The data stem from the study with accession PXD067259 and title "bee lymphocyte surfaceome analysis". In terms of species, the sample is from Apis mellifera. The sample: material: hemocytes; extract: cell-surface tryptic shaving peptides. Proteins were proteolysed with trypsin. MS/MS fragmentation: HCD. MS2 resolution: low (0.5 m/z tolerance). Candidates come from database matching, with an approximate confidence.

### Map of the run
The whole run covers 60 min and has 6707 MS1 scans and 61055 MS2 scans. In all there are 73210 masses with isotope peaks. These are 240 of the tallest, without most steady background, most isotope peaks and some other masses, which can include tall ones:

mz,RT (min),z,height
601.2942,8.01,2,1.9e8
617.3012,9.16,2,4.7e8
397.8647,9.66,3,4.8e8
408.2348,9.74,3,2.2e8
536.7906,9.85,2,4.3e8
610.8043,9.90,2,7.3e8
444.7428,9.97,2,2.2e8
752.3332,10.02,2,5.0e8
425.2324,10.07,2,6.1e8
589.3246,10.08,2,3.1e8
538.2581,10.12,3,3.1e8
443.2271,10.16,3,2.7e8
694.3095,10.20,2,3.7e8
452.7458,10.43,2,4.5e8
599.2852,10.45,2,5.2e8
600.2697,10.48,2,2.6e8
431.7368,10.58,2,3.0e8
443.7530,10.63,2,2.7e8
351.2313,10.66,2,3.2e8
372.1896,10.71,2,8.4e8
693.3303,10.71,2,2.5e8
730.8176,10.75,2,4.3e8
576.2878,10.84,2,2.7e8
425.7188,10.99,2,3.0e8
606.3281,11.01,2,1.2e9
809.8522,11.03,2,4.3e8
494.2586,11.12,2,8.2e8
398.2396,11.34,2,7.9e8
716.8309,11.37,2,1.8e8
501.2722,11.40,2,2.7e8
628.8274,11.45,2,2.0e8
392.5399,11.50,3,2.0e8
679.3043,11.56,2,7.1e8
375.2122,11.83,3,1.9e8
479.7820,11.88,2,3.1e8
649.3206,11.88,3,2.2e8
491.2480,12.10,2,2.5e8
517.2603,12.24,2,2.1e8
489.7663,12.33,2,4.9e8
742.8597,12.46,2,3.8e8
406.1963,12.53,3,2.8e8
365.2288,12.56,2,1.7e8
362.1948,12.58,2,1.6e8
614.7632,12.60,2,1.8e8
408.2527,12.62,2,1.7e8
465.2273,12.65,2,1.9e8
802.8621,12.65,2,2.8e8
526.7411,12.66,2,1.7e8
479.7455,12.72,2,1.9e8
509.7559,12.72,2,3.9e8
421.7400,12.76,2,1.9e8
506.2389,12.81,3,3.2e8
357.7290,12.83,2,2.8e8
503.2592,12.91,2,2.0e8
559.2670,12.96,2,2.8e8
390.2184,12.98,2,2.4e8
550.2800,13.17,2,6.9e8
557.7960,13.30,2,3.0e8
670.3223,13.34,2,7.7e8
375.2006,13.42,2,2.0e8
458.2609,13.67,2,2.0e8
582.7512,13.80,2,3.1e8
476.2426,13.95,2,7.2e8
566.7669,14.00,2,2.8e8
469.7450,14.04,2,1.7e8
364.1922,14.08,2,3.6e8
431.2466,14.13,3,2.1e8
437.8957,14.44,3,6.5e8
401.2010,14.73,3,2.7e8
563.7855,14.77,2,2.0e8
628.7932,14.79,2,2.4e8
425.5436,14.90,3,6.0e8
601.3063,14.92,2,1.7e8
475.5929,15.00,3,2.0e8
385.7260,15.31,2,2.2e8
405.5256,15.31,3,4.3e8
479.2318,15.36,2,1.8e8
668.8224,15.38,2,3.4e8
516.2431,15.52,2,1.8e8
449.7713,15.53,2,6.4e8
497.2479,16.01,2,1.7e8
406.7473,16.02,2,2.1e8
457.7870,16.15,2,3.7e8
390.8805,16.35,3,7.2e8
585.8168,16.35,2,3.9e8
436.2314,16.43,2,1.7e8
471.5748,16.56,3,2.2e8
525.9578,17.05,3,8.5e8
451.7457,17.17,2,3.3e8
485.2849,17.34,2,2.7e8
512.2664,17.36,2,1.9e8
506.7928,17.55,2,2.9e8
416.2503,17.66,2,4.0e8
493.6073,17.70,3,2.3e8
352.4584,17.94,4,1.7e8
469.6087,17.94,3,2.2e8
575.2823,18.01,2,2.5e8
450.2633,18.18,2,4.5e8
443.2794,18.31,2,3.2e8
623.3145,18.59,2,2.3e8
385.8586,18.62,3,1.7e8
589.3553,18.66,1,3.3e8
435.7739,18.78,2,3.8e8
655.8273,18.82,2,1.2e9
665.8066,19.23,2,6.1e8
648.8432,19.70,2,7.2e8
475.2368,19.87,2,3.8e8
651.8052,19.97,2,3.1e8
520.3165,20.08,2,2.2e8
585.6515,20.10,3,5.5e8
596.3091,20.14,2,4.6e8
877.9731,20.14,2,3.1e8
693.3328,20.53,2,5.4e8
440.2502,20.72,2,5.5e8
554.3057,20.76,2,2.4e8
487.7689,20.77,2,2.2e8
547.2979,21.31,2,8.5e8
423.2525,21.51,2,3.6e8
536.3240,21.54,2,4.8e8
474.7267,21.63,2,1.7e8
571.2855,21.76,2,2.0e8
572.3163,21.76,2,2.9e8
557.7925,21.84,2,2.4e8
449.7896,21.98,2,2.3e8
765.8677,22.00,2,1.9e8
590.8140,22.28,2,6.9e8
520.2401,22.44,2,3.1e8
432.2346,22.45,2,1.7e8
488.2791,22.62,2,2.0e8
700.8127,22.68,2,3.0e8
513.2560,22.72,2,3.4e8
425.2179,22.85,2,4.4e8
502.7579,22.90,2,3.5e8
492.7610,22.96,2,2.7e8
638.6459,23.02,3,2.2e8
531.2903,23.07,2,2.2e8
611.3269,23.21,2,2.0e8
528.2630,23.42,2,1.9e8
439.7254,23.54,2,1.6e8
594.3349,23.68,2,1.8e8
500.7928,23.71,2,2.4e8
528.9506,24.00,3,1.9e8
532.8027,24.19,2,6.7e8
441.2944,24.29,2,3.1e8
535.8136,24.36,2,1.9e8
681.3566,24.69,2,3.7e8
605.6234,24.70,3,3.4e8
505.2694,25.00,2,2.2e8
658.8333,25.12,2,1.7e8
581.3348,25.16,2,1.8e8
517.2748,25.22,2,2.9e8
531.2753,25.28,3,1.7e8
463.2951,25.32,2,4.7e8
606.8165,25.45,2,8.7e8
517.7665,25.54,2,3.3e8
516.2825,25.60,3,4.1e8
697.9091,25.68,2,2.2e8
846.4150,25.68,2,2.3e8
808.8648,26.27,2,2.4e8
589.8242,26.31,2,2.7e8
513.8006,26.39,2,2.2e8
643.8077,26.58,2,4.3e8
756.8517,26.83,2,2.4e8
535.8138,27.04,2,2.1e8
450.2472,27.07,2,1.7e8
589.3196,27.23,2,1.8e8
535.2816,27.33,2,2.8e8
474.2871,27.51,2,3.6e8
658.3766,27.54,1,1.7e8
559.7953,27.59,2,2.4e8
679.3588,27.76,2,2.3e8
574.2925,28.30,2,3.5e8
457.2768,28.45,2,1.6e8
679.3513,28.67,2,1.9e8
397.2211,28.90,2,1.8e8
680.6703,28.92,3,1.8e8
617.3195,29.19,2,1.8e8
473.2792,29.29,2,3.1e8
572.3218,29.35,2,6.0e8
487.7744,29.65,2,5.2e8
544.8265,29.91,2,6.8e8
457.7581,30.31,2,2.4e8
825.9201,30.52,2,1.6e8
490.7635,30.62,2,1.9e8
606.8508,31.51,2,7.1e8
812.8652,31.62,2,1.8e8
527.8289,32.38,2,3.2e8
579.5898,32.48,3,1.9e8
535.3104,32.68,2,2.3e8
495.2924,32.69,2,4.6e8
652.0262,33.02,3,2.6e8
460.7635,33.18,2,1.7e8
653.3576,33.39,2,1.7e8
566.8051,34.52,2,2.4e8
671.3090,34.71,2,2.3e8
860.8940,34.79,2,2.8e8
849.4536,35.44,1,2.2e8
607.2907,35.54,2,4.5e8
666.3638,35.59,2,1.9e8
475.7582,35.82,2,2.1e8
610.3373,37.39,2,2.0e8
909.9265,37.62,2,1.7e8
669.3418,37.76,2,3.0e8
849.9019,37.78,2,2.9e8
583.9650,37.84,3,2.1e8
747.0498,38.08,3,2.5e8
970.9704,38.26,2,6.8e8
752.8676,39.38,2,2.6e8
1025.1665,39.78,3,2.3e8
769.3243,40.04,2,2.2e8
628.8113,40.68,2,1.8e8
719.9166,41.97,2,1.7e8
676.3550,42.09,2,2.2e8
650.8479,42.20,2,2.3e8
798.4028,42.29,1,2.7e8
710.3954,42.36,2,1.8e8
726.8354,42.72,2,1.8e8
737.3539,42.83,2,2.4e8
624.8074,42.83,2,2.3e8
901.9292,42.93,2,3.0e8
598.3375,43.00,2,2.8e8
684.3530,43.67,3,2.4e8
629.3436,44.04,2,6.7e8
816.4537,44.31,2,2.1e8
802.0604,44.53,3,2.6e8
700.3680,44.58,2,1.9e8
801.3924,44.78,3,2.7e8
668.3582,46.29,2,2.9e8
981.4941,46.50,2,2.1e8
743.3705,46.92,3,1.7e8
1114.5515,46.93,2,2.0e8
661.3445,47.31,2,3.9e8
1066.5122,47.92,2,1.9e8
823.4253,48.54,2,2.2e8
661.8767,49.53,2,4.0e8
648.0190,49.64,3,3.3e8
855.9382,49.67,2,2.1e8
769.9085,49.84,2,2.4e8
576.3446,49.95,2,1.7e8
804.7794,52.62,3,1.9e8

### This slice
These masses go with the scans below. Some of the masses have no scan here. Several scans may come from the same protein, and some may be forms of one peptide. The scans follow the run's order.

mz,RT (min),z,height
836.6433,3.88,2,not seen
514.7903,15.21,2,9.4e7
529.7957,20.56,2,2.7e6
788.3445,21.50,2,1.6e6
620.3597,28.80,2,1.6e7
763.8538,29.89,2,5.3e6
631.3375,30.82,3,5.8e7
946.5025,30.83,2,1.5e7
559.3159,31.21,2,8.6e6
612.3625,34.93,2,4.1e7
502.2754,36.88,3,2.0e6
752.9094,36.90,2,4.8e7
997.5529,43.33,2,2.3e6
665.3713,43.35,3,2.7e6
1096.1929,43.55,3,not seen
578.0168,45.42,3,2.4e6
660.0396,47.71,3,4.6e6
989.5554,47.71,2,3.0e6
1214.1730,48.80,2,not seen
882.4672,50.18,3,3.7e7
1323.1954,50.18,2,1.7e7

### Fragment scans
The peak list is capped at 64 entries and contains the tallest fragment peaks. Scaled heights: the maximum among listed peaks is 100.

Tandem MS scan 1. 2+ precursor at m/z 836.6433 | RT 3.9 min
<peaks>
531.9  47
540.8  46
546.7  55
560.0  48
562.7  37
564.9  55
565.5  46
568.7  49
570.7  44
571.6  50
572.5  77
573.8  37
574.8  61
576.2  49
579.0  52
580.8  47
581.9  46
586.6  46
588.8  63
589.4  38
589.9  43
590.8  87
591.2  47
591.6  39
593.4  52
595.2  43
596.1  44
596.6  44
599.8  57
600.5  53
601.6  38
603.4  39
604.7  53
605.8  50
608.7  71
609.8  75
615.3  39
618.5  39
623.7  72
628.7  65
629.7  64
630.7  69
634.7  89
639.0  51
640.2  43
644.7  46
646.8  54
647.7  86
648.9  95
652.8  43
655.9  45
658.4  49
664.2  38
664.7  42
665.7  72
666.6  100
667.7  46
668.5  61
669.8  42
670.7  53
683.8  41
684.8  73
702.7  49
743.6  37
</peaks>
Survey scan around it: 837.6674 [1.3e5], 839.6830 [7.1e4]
Rank 1: none found

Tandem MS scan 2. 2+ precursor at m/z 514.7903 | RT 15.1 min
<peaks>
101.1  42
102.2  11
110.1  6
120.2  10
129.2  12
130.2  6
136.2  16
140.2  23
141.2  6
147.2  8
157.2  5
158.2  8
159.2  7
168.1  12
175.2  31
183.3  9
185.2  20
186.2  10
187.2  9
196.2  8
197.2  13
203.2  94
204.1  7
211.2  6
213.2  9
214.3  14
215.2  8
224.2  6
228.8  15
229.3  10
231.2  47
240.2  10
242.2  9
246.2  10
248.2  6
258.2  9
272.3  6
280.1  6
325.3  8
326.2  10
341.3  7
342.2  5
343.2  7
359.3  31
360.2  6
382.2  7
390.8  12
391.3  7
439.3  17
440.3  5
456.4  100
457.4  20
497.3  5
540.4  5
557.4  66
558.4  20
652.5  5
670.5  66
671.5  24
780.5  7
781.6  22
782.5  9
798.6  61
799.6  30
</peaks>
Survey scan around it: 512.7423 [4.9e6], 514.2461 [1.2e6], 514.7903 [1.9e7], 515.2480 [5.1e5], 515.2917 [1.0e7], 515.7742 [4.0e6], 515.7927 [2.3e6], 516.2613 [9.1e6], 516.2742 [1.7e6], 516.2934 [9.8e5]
Rank 1: TEQLTPLAR
Chance of being right: 0.99
Other candidates: n/a
From: 3-ketoacyl-CoA thiolase, mitochondrial (408291, A0A7M7R2I6)
Fragment assignments:
ion	m/z
y4	456.4
a2	203.2
y6	670.5
y5	557.4
y7	798.6
b2	231.2
y3 or b3	359.3
y1	175.2
y7+i	799.6
y6+i	671.5
y7-17	781.6
y5+i	558.4
y4+i	457.4
y4-17	439.3
y4^2	228.8
y2	246.2
b2-18	213.2
y7-17+i	782.5
y1-17	158.2
y7-18	780.5
y4-17+i	440.3
y1-18	157.2
y5-17	540.4

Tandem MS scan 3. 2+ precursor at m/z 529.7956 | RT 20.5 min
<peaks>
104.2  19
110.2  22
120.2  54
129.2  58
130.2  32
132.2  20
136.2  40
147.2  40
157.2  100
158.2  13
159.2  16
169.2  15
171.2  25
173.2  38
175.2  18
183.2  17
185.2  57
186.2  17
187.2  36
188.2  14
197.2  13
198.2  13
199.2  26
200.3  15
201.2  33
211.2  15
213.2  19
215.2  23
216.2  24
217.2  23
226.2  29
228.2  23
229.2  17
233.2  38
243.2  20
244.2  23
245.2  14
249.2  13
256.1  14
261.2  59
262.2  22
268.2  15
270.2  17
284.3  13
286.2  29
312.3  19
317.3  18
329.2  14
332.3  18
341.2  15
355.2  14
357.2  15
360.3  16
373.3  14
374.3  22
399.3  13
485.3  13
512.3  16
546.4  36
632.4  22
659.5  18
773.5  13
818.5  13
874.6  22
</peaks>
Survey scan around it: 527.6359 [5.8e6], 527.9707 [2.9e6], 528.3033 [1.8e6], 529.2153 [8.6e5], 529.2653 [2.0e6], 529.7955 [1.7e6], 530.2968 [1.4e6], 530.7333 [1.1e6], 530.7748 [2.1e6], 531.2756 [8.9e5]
Rank 1: ALTNLGDLNK
Chance of being right: 0.99
Other candidates: n/a
From: Integrin alpha-PS1 isoform X1 (LOC552742, A0A7M7RDN6)
Fragment assignments:
ion	m/z
a2	157.2
y2	261.2
y1-18	129.2
b2	185.2
y1	147.2
y5	546.4
b3	286.2
y2-17	244.2
y3	374.3
y8	874.6
y2-18	243.2
y6	659.5
b3-18	268.2
y3-17	357.2
y7	773.5

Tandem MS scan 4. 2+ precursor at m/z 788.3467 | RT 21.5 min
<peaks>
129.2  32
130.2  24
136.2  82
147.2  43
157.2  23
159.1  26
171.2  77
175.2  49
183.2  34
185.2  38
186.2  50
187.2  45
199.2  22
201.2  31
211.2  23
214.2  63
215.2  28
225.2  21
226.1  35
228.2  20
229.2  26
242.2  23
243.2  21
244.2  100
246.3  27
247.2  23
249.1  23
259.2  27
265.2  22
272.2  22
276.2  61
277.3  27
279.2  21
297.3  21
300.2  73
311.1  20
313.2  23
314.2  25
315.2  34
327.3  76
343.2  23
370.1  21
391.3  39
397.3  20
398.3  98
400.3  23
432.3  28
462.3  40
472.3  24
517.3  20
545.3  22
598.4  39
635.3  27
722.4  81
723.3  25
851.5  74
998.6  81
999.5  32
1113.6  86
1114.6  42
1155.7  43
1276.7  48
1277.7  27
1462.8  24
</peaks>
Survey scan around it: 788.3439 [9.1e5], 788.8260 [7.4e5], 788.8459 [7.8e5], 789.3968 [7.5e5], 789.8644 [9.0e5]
Rank 1: LGEYDFESTEETR
Chance of being right: 0.99
Other candidates: n/a
From: Phenoloxidase-activating factor 2 (726126, A0A7M7FYW8)
Fragment assignments:
ion	m/z
y9	1113.6
immonium Y	136.2
y6	722.4
y8	998.6
b2	171.2
y7	851.5
b3	300.2
y2	276.2
y1	175.2
y10	1276.7
y9+i	1114.6
y8+i	999.5
y5	635.3
y10+i	1277.7
y2-17	259.2
y6+i	723.3
y12	1462.8
y1-18	157.2
a3	272.2
y4-17	517.3

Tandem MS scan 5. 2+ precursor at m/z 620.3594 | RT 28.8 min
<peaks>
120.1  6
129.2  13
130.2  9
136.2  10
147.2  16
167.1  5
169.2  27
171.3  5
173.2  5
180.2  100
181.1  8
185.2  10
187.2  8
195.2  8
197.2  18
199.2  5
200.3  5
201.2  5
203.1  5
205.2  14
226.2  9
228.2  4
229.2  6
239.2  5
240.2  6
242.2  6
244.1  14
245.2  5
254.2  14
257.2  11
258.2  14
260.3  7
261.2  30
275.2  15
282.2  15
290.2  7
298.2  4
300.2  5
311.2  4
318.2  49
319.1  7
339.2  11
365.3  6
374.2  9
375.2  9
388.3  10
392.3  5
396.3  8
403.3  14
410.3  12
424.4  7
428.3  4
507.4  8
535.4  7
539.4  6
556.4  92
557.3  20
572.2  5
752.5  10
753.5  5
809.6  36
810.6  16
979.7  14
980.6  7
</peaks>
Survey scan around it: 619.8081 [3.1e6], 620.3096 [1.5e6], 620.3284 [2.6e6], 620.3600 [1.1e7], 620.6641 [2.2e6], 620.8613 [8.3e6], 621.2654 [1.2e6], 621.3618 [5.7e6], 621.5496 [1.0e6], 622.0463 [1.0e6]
Rank 1: IM[Oxidation]GIGPVPAIQK
Chance of being right: 0.99
Other candidates: n/a
From: 3-ketoacyl-CoA thiolase, mitochondrial (408291, A0A7M7R2I6)
Fragment assignments:
ion	m/z
y5	556.4
b3	318.2
y8	809.6
b2	261.2
y5+i	557.3
y1	147.2
y8+i	810.6
y2	275.2
a4	403.3
y10	979.7
b2-17	244.1
y2-17	258.2
y1-18	129.2
y2-18	257.2
y3	388.3
y7	752.5
y10+i	980.6
a3	290.2
y5-17	539.4
b3-18	300.2

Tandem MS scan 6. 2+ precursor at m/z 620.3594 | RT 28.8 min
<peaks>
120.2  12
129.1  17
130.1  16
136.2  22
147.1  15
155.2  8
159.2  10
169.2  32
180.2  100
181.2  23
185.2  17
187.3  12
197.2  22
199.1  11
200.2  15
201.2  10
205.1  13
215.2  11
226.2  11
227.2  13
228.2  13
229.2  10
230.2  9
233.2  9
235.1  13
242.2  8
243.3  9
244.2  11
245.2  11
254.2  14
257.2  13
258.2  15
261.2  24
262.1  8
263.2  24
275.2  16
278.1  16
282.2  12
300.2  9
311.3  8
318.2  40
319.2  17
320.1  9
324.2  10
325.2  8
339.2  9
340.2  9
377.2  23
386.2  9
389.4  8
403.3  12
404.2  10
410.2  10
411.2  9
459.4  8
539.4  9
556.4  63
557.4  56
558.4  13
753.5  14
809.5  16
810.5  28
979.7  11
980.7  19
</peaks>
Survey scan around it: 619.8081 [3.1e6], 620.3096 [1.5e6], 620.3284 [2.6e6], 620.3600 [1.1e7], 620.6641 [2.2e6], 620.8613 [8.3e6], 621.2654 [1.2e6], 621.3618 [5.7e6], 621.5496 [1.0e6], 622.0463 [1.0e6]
The same precursor as scan 5 and at about the same time. The peaks in common include that scan's b2, b3, y1, y2, y5, y8 and y10.
Rank 1: IM[Oxidation]GIGPVPAIQK
Chance of being right: 0.99
Other candidates: n/a
From: 3-ketoacyl-CoA thiolase, mitochondrial (408291, A0A7M7R2I6)
Fragment assignments:
ion	m/z
y5	556.4
b3	318.2
b2	261.2
y1-18	129.1
y2	275.2
y8	809.5
y1	147.1
y2-18	257.2
a4	403.3
y10	979.7
a2	233.2
b3-18	300.2
y4	459.4

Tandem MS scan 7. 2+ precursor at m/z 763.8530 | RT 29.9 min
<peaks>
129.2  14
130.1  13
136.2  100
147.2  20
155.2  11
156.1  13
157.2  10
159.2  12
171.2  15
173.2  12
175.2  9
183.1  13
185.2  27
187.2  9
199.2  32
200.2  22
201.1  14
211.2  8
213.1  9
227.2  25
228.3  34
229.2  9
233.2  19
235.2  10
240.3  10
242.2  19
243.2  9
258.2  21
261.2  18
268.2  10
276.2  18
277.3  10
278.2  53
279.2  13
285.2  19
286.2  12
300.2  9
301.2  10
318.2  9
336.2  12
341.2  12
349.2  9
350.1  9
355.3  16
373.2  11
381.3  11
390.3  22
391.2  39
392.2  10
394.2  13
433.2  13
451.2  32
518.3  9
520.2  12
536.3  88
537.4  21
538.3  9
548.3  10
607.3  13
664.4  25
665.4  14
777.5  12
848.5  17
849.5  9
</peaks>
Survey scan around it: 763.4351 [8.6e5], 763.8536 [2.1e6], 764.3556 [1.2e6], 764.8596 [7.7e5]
Rank 1: DGYDDIAIGAPYEK
Chance of being right: 0.99
Other candidates: n/a
From: Integrin alpha-PS1 isoform X1 (LOC552742, A0A7M7RDN6)
Fragment assignments:
ion	m/z
immonium Y	136.2
y4	536.3
b4	451.2
y6	664.4
y2-18	258.2
y4+i	537.4
y1	147.2
y2	276.2
y8	848.5
y1-18	129.2
y6+i	665.4
b4-18	433.2
y5	607.3
b2	173.2
b3	336.2
y7	777.5
b2-18	155.2
b5-18	548.3
b3-18	318.2
y8+i	849.5

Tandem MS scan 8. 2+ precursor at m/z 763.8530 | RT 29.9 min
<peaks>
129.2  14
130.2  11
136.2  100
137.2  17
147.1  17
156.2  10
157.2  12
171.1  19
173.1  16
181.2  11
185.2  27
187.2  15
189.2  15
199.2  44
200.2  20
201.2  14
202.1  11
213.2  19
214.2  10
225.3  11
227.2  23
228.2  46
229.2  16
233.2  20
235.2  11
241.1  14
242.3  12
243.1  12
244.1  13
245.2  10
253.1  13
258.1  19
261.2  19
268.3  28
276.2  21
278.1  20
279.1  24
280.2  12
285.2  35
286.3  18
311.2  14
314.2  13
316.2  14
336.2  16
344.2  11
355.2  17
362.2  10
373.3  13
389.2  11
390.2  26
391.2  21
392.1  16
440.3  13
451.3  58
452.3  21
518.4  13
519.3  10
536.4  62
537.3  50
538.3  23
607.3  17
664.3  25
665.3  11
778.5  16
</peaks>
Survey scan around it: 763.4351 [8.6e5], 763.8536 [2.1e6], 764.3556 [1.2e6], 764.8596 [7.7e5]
Same precursor as scan 7 and at about the same time. Recurring here: scan 7's b2, b3, b4, y1, y2, y4, y5 and y6.
Rank 1: DGYDDIAIGAPYEK
Chance of being right: 0.99
Other candidates: n/a
From: Integrin alpha-PS1 isoform X1 (LOC552742, A0A7M7RDN6)
Fragment assignments:
ion	m/z
immonium Y	136.2
y4	536.4
b4	451.3
y6	664.3
y2	276.2
b4+i	452.3
y1	147.1
y5	607.3
b2	173.1
b3	336.2
y1-18	129.2
y6+i	665.3

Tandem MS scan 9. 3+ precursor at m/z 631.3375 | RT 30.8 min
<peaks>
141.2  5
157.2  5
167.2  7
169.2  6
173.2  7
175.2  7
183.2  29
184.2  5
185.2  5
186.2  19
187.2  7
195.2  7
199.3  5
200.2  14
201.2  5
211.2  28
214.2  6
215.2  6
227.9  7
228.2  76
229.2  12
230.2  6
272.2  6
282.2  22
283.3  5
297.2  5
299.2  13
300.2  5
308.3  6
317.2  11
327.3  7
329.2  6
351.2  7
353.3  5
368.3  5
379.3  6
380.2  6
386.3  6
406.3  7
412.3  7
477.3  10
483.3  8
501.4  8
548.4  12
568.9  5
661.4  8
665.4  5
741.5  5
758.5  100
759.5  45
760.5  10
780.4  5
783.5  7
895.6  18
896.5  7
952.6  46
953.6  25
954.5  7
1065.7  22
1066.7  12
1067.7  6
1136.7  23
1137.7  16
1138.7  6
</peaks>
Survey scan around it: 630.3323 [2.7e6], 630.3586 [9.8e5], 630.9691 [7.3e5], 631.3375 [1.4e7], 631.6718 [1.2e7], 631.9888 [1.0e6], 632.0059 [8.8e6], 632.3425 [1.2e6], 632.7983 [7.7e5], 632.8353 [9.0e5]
Rank 1: LNVDGGSIALGHPLAASGSR
Chance of being right: 0.99
Other candidates: n/a
From: 3-ketoacyl-CoA thiolase, mitochondrial (408291, A0A7M7R2I6)
Fragment assignments:
ion	m/z
y8	758.5
b2	228.2
y10	952.6
y8+i	759.5
b2-17	211.2
y10+i	953.6
y12	1136.7
y11	1065.7
y9	895.6
y12+i	1137.7
a2	200.2
a3	299.2
y11+i	1066.7
y6	548.4
y5	477.3
y7	661.4
b3	327.3
y1	175.2
y9+i	896.5
y4	406.3
y17^2	783.5
y12^2	568.9
y8-17	741.5
y1-18	157.2

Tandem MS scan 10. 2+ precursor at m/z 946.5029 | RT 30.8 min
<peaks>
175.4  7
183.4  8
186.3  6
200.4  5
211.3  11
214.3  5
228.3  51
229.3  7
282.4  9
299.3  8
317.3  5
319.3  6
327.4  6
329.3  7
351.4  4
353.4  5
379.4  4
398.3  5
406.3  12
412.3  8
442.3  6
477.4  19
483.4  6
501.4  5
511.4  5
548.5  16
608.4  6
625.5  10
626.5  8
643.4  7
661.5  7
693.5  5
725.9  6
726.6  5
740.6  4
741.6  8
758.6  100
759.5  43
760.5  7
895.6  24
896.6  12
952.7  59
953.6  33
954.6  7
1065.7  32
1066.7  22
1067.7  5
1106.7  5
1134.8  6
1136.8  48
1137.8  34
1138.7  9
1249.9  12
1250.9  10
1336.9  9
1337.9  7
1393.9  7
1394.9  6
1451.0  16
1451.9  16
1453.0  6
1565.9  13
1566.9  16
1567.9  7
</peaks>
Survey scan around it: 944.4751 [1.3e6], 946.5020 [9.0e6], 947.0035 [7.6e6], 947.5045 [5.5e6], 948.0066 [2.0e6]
The same neutral mass as scan 9, in a different charge state and at about the same time. Shared peaks include that scan's y5, y6, y7, y8, y9, y10, y11 and y12.
Rank 1: LNVDGGSIALGHPLAASGSR
Chance of being right: 0.99
Other candidates: n/a
From: 3-ketoacyl-CoA thiolase, mitochondrial (408291, A0A7M7R2I6)
Fragment assignments:
ion	m/z
y8	758.6
y10	952.7
b2	228.3
y12	1136.8
y8+i	759.5
y12+i	1137.8
y10+i	953.6
y11	1065.7
y9	895.6
y11+i	1066.7
y5	477.4
y16+i	1451.9
y6	548.5
y16	1451.0
y17	1565.9
y13	1249.9
y4	406.3
y9+i	896.6
b2-17	211.3
y13+i	1250.9
b7-18 or y13^2	625.5
y14	1336.9
y8-17	741.6
a3	299.3
y7	661.5
y14+i	1337.9
y15	1393.9
y1	175.4
b7	643.4
b3	327.4
y15+i	1394.9
b4	442.3
y3	319.3
b12	1134.8
a2	200.4
a12	1106.7
y8-18	740.6

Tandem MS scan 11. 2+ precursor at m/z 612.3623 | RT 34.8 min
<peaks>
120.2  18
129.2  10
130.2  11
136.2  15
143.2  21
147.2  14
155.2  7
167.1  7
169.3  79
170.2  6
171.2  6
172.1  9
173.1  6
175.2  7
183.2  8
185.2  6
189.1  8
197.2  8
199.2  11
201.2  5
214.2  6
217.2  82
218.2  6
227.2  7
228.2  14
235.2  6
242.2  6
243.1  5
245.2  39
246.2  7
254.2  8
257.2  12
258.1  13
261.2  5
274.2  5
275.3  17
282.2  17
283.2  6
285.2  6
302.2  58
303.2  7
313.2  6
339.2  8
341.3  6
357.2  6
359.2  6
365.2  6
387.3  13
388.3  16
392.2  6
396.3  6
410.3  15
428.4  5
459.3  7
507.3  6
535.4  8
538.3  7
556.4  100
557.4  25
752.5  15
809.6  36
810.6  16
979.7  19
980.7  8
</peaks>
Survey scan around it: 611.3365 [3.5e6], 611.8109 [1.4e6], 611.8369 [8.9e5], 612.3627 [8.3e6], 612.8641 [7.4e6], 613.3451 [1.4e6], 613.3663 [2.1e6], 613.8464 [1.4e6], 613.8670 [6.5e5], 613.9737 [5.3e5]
Relative to scan 5, this peptide measures about 15.99 Da lighter. The peaks in common include scan 5's y1, y2, y3, y5, y7, y8 and y10. Moved by the same mass: scan 5's b2 to 245.2, b3 to 302.2.
Rank 1: IMGIGPVPAIQK
Chance of being right: 0.99
Other candidates: n/a
From: 3-ketoacyl-CoA thiolase, mitochondrial (408291, A0A7M7R2I6)
Fragment assignments:
ion	m/z
y5	556.4
a2	217.2
b3	302.2
b2	245.2
y8	809.6
y5+i	557.4
y10	979.7
y2	275.3
y8+i	810.6
y3	388.3
y7	752.5
b2-17	228.2
y1	147.2
a4	387.3
y2-18	257.2
y1-17	130.2
y1-18	129.2
y10+i	980.7
y5-18	538.3
b2-18	227.2
y4	459.3
a3	274.2

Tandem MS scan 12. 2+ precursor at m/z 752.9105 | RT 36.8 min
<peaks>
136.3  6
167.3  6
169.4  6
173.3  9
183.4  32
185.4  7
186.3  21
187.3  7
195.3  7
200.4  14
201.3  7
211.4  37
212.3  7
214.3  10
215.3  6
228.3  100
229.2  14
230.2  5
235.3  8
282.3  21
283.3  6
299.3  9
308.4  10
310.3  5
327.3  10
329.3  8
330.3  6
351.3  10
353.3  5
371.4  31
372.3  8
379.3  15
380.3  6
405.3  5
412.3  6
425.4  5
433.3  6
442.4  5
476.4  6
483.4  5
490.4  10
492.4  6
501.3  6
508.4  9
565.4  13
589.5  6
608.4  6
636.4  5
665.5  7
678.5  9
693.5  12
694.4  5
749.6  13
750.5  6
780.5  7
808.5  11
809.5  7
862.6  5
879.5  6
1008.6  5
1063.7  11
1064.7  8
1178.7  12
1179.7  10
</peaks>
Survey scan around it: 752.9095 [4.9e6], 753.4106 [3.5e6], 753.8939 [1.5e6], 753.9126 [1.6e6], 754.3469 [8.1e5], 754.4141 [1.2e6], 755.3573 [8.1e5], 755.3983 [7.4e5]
Against scan 9, the neutral mass is about 387.18 Da lighter. The peaks in common include scan 9's b2 and b3. Shifted by that mass: that scan's y8 to 371.4 (y4 here), y9 to 508.4 (y5 here), y10 to 565.4 (y6 here), y11 to 678.5 (y7 here), y12 to 749.6 (y8 here).
Rank 1: LNVDGGSIALGHPLAA
Chance of being right: 0.99
Other candidates: n/a
From: 3-ketoacyl-CoA thiolase, mitochondrial (408291, A0A7M7R2I6)
Fragment assignments:
ion	m/z
b2	228.3
b2-17	211.4
y4	371.4
a2	200.4
y8	749.6
y6	565.4
y13	1178.7
y12	1063.7
y5-18	490.4
b3	327.3
y13+i	1179.7
y7	678.5
y5	508.4
a3	299.3
y4+i	372.3
y12+i	1064.7
y8+i	750.5
b4-17	425.4
y9	862.6
b4	442.4
b3-17	310.3
y4-18	353.3

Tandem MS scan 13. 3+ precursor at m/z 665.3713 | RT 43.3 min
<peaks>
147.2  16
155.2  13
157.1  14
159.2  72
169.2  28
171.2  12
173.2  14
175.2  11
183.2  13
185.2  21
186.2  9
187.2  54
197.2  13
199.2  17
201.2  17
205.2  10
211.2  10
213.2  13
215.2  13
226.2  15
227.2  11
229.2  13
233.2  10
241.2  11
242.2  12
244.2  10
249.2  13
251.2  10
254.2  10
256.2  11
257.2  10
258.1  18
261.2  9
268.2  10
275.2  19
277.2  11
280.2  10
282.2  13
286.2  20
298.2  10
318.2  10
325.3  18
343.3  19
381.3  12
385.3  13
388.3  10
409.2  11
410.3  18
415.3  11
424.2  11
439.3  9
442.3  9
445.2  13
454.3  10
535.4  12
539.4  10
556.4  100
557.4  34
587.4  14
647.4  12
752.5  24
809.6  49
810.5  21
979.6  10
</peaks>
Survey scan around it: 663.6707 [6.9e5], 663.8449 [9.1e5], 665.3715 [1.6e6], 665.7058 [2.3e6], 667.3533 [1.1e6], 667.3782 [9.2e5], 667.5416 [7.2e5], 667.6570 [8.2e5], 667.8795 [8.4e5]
Relative to scan 5, the neutral mass is about 754.39 Da heavier. Recurring here: that scan's y1, y2, y3, y5, y7, y8 and y10.
Rank 1: SVVGVEPSIM[Oxidation]GIGPVPAIQK
Chance of being right: 0.99
Other candidates: n/a
From: 3-ketoacyl-CoA thiolase, mitochondrial (408291, A0A7M7R2I6)
Fragment assignments:
ion	m/z
y5	556.4
a2	159.2
b2	187.2
y8	809.6
y5+i	557.4
y7	752.5
y8+i	810.5
b3	286.2
y2	275.2
b4	343.3
b4-18	325.3
a3 or y2-17	258.1
y1	147.2
y3	388.3
y10	979.6
b3-18	268.2
y5-17	539.4
b5	442.3

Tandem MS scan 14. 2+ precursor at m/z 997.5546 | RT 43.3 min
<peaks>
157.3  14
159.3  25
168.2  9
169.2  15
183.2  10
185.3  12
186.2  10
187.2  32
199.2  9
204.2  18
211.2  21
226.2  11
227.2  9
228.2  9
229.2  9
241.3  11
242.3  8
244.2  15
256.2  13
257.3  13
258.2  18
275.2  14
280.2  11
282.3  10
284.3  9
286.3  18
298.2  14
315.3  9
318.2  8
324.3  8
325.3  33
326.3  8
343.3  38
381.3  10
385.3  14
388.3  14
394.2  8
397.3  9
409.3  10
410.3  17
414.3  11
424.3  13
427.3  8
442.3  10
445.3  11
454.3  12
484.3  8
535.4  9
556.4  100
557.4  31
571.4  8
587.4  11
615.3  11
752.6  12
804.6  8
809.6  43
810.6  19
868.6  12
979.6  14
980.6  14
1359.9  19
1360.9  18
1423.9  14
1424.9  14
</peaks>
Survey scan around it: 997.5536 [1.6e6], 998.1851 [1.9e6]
Same neutral mass as scan 13, at another charge and at about the same time. The peaks in common include that scan's b4, b5, y2, y3, y5, y7, y8 and y10.
Rank 1: SVVGVEPSIM[Oxidation]GIGPVPAIQK
Chance of being right: 0.99
Other candidates: n/a
From: 3-ketoacyl-CoA thiolase, mitochondrial (408291, A0A7M7R2I6)
Fragment assignments:
ion	m/z
y5	556.4
y8	809.6
b4	343.3
b4-18	325.3
b2	187.2
y5+i	557.4
a2	159.3
y8+i	810.6
b3	286.3
a3 or y2-17	258.2
b2-18	169.2
y14	1423.9
y2	275.2
y14+i	1424.9
y10	979.6
y3	388.3
b5-18	424.3
b9	868.6
y7	752.6
a5	414.3
b5	442.3
a4	315.3
b6	571.4

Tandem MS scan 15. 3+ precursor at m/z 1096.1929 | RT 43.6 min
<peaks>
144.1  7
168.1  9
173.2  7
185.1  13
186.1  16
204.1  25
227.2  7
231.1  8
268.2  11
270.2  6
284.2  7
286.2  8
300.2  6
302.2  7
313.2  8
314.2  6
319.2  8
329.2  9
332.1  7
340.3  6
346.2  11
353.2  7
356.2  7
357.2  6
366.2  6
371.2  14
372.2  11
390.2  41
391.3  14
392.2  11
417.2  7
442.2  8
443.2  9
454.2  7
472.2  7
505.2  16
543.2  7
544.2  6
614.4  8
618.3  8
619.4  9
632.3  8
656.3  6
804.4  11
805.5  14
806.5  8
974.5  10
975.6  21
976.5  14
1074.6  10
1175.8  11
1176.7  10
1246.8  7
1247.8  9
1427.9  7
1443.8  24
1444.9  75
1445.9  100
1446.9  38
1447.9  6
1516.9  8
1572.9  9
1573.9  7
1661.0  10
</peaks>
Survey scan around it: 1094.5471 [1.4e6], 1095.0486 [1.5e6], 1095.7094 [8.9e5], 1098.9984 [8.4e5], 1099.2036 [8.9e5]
Rank 1: unidentified

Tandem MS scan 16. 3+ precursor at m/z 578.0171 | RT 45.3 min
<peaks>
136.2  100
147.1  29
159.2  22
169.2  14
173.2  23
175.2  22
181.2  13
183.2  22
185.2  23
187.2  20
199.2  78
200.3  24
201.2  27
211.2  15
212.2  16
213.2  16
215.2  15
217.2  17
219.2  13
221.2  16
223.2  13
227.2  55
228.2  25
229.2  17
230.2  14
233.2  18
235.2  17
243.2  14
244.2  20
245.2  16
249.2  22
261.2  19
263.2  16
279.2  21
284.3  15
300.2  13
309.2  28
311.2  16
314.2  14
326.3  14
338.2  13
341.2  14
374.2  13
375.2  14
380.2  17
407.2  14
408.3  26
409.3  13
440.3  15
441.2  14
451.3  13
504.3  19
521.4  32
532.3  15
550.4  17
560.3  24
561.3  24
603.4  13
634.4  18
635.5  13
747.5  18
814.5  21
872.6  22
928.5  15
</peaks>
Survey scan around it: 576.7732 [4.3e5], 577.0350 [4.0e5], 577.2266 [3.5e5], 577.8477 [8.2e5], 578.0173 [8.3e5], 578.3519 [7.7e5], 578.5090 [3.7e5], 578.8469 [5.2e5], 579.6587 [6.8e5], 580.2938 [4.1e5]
Rank 1: IIIPPNVIIQQENLK
Chance of being right: 0.90
Other candidates: n/a
From: Integrin alpha-PS1 isoform X1 (LOC552742, A0A7M7RDN6)
Fragment assignments:
ion	m/z
a2	199.2
b2	227.2
y1	147.1
y7	872.6
b7	747.5
y3	374.2

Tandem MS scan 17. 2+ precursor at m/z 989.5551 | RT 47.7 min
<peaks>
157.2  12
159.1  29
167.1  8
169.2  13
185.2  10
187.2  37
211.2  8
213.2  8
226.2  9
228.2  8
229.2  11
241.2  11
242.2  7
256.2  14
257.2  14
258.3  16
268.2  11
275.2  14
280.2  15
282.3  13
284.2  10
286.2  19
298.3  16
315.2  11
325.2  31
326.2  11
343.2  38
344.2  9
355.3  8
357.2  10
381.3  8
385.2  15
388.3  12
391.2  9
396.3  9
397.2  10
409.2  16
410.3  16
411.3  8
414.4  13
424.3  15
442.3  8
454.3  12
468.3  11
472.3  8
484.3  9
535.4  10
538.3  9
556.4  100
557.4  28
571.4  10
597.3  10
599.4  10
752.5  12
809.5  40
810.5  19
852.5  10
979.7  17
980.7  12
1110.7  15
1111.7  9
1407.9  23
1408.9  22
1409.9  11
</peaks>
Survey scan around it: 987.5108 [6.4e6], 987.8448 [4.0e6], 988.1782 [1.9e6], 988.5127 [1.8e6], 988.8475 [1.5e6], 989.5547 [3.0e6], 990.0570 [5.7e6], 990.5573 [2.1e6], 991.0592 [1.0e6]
Relative to scan 13, the neutral mass is about 16.00 Da lighter. The peaks in common include that scan's b4, b5, y2, y3, y5, y7, y8 and y10.
Rank 1: SVVGVEPSIMGIGPVPAIQK
Chance of being right: 0.99
Other candidates: n/a
From: 3-ketoacyl-CoA thiolase, mitochondrial (408291, A0A7M7R2I6)
Fragment assignments:
ion	m/z
y5	556.4
y8	809.5
b4	343.2
b2	187.2
b4-18	325.2
a2	159.1
y5+i	557.4
y14	1407.9
y14+i	1408.9
y8+i	810.5
b3	286.2
y10	979.7
a3	258.3
y11	1110.7
b5-18	424.3
y2	275.2
y2-18	257.2
b2-18	169.2
a5	414.4
y7	752.5
y3	388.3
b3-18	268.2
a4	315.2
b6	571.4
y5-18	538.3
y11+i	1111.7
b5	442.3

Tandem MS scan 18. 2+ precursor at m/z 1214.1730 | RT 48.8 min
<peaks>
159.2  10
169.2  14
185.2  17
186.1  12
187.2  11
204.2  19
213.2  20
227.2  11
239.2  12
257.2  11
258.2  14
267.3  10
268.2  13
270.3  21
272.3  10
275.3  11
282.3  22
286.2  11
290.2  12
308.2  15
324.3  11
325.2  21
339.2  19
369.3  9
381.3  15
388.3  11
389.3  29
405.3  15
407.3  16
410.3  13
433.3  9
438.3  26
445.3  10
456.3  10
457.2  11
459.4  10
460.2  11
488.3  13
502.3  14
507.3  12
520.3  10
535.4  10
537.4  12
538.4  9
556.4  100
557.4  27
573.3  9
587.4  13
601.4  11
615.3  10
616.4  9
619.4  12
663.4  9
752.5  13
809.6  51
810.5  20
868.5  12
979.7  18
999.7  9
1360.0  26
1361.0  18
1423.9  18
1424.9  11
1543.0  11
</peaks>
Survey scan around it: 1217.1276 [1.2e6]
Rank 1: LVGYSVVGVEPSIM[Oxidation]GIGPVPAIQK picked at isotope +1
Chance of being right: 0.99
Other candidates: n/a
From: 3-ketoacyl-CoA thiolase, mitochondrial (408291, A0A7M7R2I6)
Fragment assignments:
ion	m/z
y5	556.4
y8	809.6
y5+i	557.4
b3	270.3
b2	213.2
y8+i	810.5
y14	1423.9
y10	979.7
a2	185.2
a4	405.3
y2-17	258.2
b5-18	502.3
y7	752.5
b6	619.4
y14+i	1424.9
y2-18	257.2
y2	275.3
b6-18	601.4
y3	388.3
y4	459.4
b5	520.3
b4	433.3

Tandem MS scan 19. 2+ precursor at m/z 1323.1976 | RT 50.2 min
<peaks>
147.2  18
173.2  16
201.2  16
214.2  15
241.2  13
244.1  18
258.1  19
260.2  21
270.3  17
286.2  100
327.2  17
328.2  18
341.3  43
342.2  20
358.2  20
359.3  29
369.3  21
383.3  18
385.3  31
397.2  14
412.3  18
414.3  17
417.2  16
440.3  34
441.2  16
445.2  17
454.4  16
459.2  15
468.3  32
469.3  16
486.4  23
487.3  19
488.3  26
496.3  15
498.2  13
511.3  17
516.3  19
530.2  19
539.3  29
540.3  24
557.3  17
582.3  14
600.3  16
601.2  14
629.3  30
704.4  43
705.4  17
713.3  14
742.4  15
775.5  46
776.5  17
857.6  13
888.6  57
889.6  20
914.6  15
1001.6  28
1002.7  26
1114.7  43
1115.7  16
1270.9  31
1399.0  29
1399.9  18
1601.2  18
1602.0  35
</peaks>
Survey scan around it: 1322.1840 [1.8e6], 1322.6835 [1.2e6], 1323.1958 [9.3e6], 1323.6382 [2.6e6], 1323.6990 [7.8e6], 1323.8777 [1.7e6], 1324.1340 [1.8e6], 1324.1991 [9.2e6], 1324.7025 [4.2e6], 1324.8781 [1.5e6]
Rank 1: DGLVTAGSSSGISDGAGVIILASEEVIK
Chance of being right: 0.99
Other candidates: n/a
From: 3-ketoacyl-CoA thiolase, mitochondrial (408291, A0A7M7R2I6)
Fragment assignments:
ion	m/z
b3	286.2
y8	888.6
y7	775.5
y10	1114.7
y6	704.4
y3-18	341.3
b5-18	468.3
b4	385.3
y12	1270.9
y3	359.3
b6-18	539.3
y14	1399.0
y9	1001.6
y4	488.3
b5	486.4
y2	260.2
y8+i	889.6
a3	258.1
y14+i	1399.9
y1	147.2
y6+i	705.4
b6	557.3
y7+i	776.5
y10+i	1115.7
b2	173.2
b11-18	914.6
b10-18 or y17^2	857.6

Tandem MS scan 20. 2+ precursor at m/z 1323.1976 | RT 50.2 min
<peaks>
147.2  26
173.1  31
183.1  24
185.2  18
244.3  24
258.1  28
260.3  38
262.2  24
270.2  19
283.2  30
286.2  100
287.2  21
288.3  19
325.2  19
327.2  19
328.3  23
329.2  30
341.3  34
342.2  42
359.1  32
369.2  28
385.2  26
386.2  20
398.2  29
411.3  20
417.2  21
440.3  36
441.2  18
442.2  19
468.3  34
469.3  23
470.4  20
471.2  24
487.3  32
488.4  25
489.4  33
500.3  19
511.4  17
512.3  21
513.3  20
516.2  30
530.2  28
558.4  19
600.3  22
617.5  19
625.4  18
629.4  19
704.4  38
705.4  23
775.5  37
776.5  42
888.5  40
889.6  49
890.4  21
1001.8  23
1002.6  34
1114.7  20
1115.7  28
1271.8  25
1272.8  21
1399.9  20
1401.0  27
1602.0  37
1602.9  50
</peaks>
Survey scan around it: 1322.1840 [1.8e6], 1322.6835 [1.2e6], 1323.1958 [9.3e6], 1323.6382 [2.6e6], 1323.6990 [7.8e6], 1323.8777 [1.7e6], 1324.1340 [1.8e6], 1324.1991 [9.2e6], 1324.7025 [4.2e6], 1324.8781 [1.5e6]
Same precursor as scan 19 and at about the same time. The peaks in common include that scan's y2, y3, y4, y6, y7, y8, y9 and y10.
Rank 1: DGLVTAGSSSGISDGAGVIILASEEVIK
Chance of being right: 0.90
Other candidates: n/a
From: 3-ketoacyl-CoA thiolase, mitochondrial (408291, A0A7M7R2I6)
Fragment assignments:
ion	m/z
b3	286.2
y8	888.5
y6	704.4
y2	260.3
y7	775.5
b5-18	468.3
y3-18	341.3
y3	359.1
b2	173.1
a3	258.1
b4	385.2
y1	147.2
y4	488.4
y4-17	471.2
y6+i	705.4
y9	1001.8
y5-17	600.3
y10	1114.7
y5	617.5

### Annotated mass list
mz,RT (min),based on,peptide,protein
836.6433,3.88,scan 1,no label,-
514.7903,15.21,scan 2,TEQLTPLAR,"3-ketoacyl-CoA thiolase, mitochondrial (A0A7M7R2I6)"
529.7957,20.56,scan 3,ALTNLGDLNK,Integrin alpha-PS1 isoform X1 (A0A7M7RDN6)
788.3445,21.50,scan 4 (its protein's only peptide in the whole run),LGEYDFESTEETR,Phenoloxidase-activating factor 2 (A0A7M7FYW8) (rests on one peptide)
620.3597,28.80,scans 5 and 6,IM[Oxidation]GIGPVPAIQK,"3-ketoacyl-CoA thiolase, mitochondrial (A0A7M7R2I6)"
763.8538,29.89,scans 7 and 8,DGYDDIAIGAPYEK,Integrin alpha-PS1 isoform X1 (A0A7M7RDN6)
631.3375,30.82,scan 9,LNVDGGSIALGHPLAASGSR,"3-ketoacyl-CoA thiolase, mitochondrial (A0A7M7R2I6)"
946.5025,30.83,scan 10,LNVDGGSIALGHPLAASGSR,"3-ketoacyl-CoA thiolase, mitochondrial (A0A7M7R2I6)"
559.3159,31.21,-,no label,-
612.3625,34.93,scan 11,IMGIGPVPAIQK,"3-ketoacyl-CoA thiolase, mitochondrial (A0A7M7R2I6)"
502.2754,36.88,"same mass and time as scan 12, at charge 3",LNVDGGSIALGHPLAA,"3-ketoacyl-CoA thiolase, mitochondrial (A0A7M7R2I6)"
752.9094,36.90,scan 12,LNVDGGSIALGHPLAA,"3-ketoacyl-CoA thiolase, mitochondrial (A0A7M7R2I6)"
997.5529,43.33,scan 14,SVVGVEPSIM[Oxidation]GIGPVPAIQK,"3-ketoacyl-CoA thiolase, mitochondrial (A0A7M7R2I6)"
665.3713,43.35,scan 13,SVVGVEPSIM[Oxidation]GIGPVPAIQK,"3-ketoacyl-CoA thiolase, mitochondrial (A0A7M7R2I6)"
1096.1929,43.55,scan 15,no label,-
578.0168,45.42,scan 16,IIIPPNVIIQQENLK,Integrin alpha-PS1 isoform X1 (A0A7M7RDN6)
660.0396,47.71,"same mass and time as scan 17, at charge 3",SVVGVEPSIMGIGPVPAIQK,"3-ketoacyl-CoA thiolase, mitochondrial (A0A7M7R2I6)"
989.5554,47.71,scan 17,SVVGVEPSIMGIGPVPAIQK,"3-ketoacyl-CoA thiolase, mitochondrial (A0A7M7R2I6)"
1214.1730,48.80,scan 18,LVGYSVVGVEPSIM[Oxidation]GIGPVPAIQK picked at isotope +1,"3-ketoacyl-CoA thiolase, mitochondrial (A0A7M7R2I6)"
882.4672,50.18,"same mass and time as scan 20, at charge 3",DGLVTAGSSSGISDGAGVIILASEEVIK,"3-ketoacyl-CoA thiolase, mitochondrial (A0A7M7R2I6)"
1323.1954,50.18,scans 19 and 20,DGLVTAGSSSGISDGAGVIILASEEVIK,"3-ketoacyl-CoA thiolase, mitochondrial (A0A7M7R2I6)"

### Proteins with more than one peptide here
- Scans 2, 5, 6, 9, 10, 11, 12, 13, 14, 17, 18, 19 and 20: 7 peptides of 3-ketoacyl-CoA thiolase, mitochondrial (408291, A0A7M7R2I6). These scans cover residues 244-304 and 343-362 of its 399 residues.
- Scans 3, 7, 8 and 16: 3 peptides of Integrin alpha-PS1 isoform X1 (LOC552742, A0A7M7RDN6). These scans cover residues 376-399 and 1003-1017 of its 1101 residues.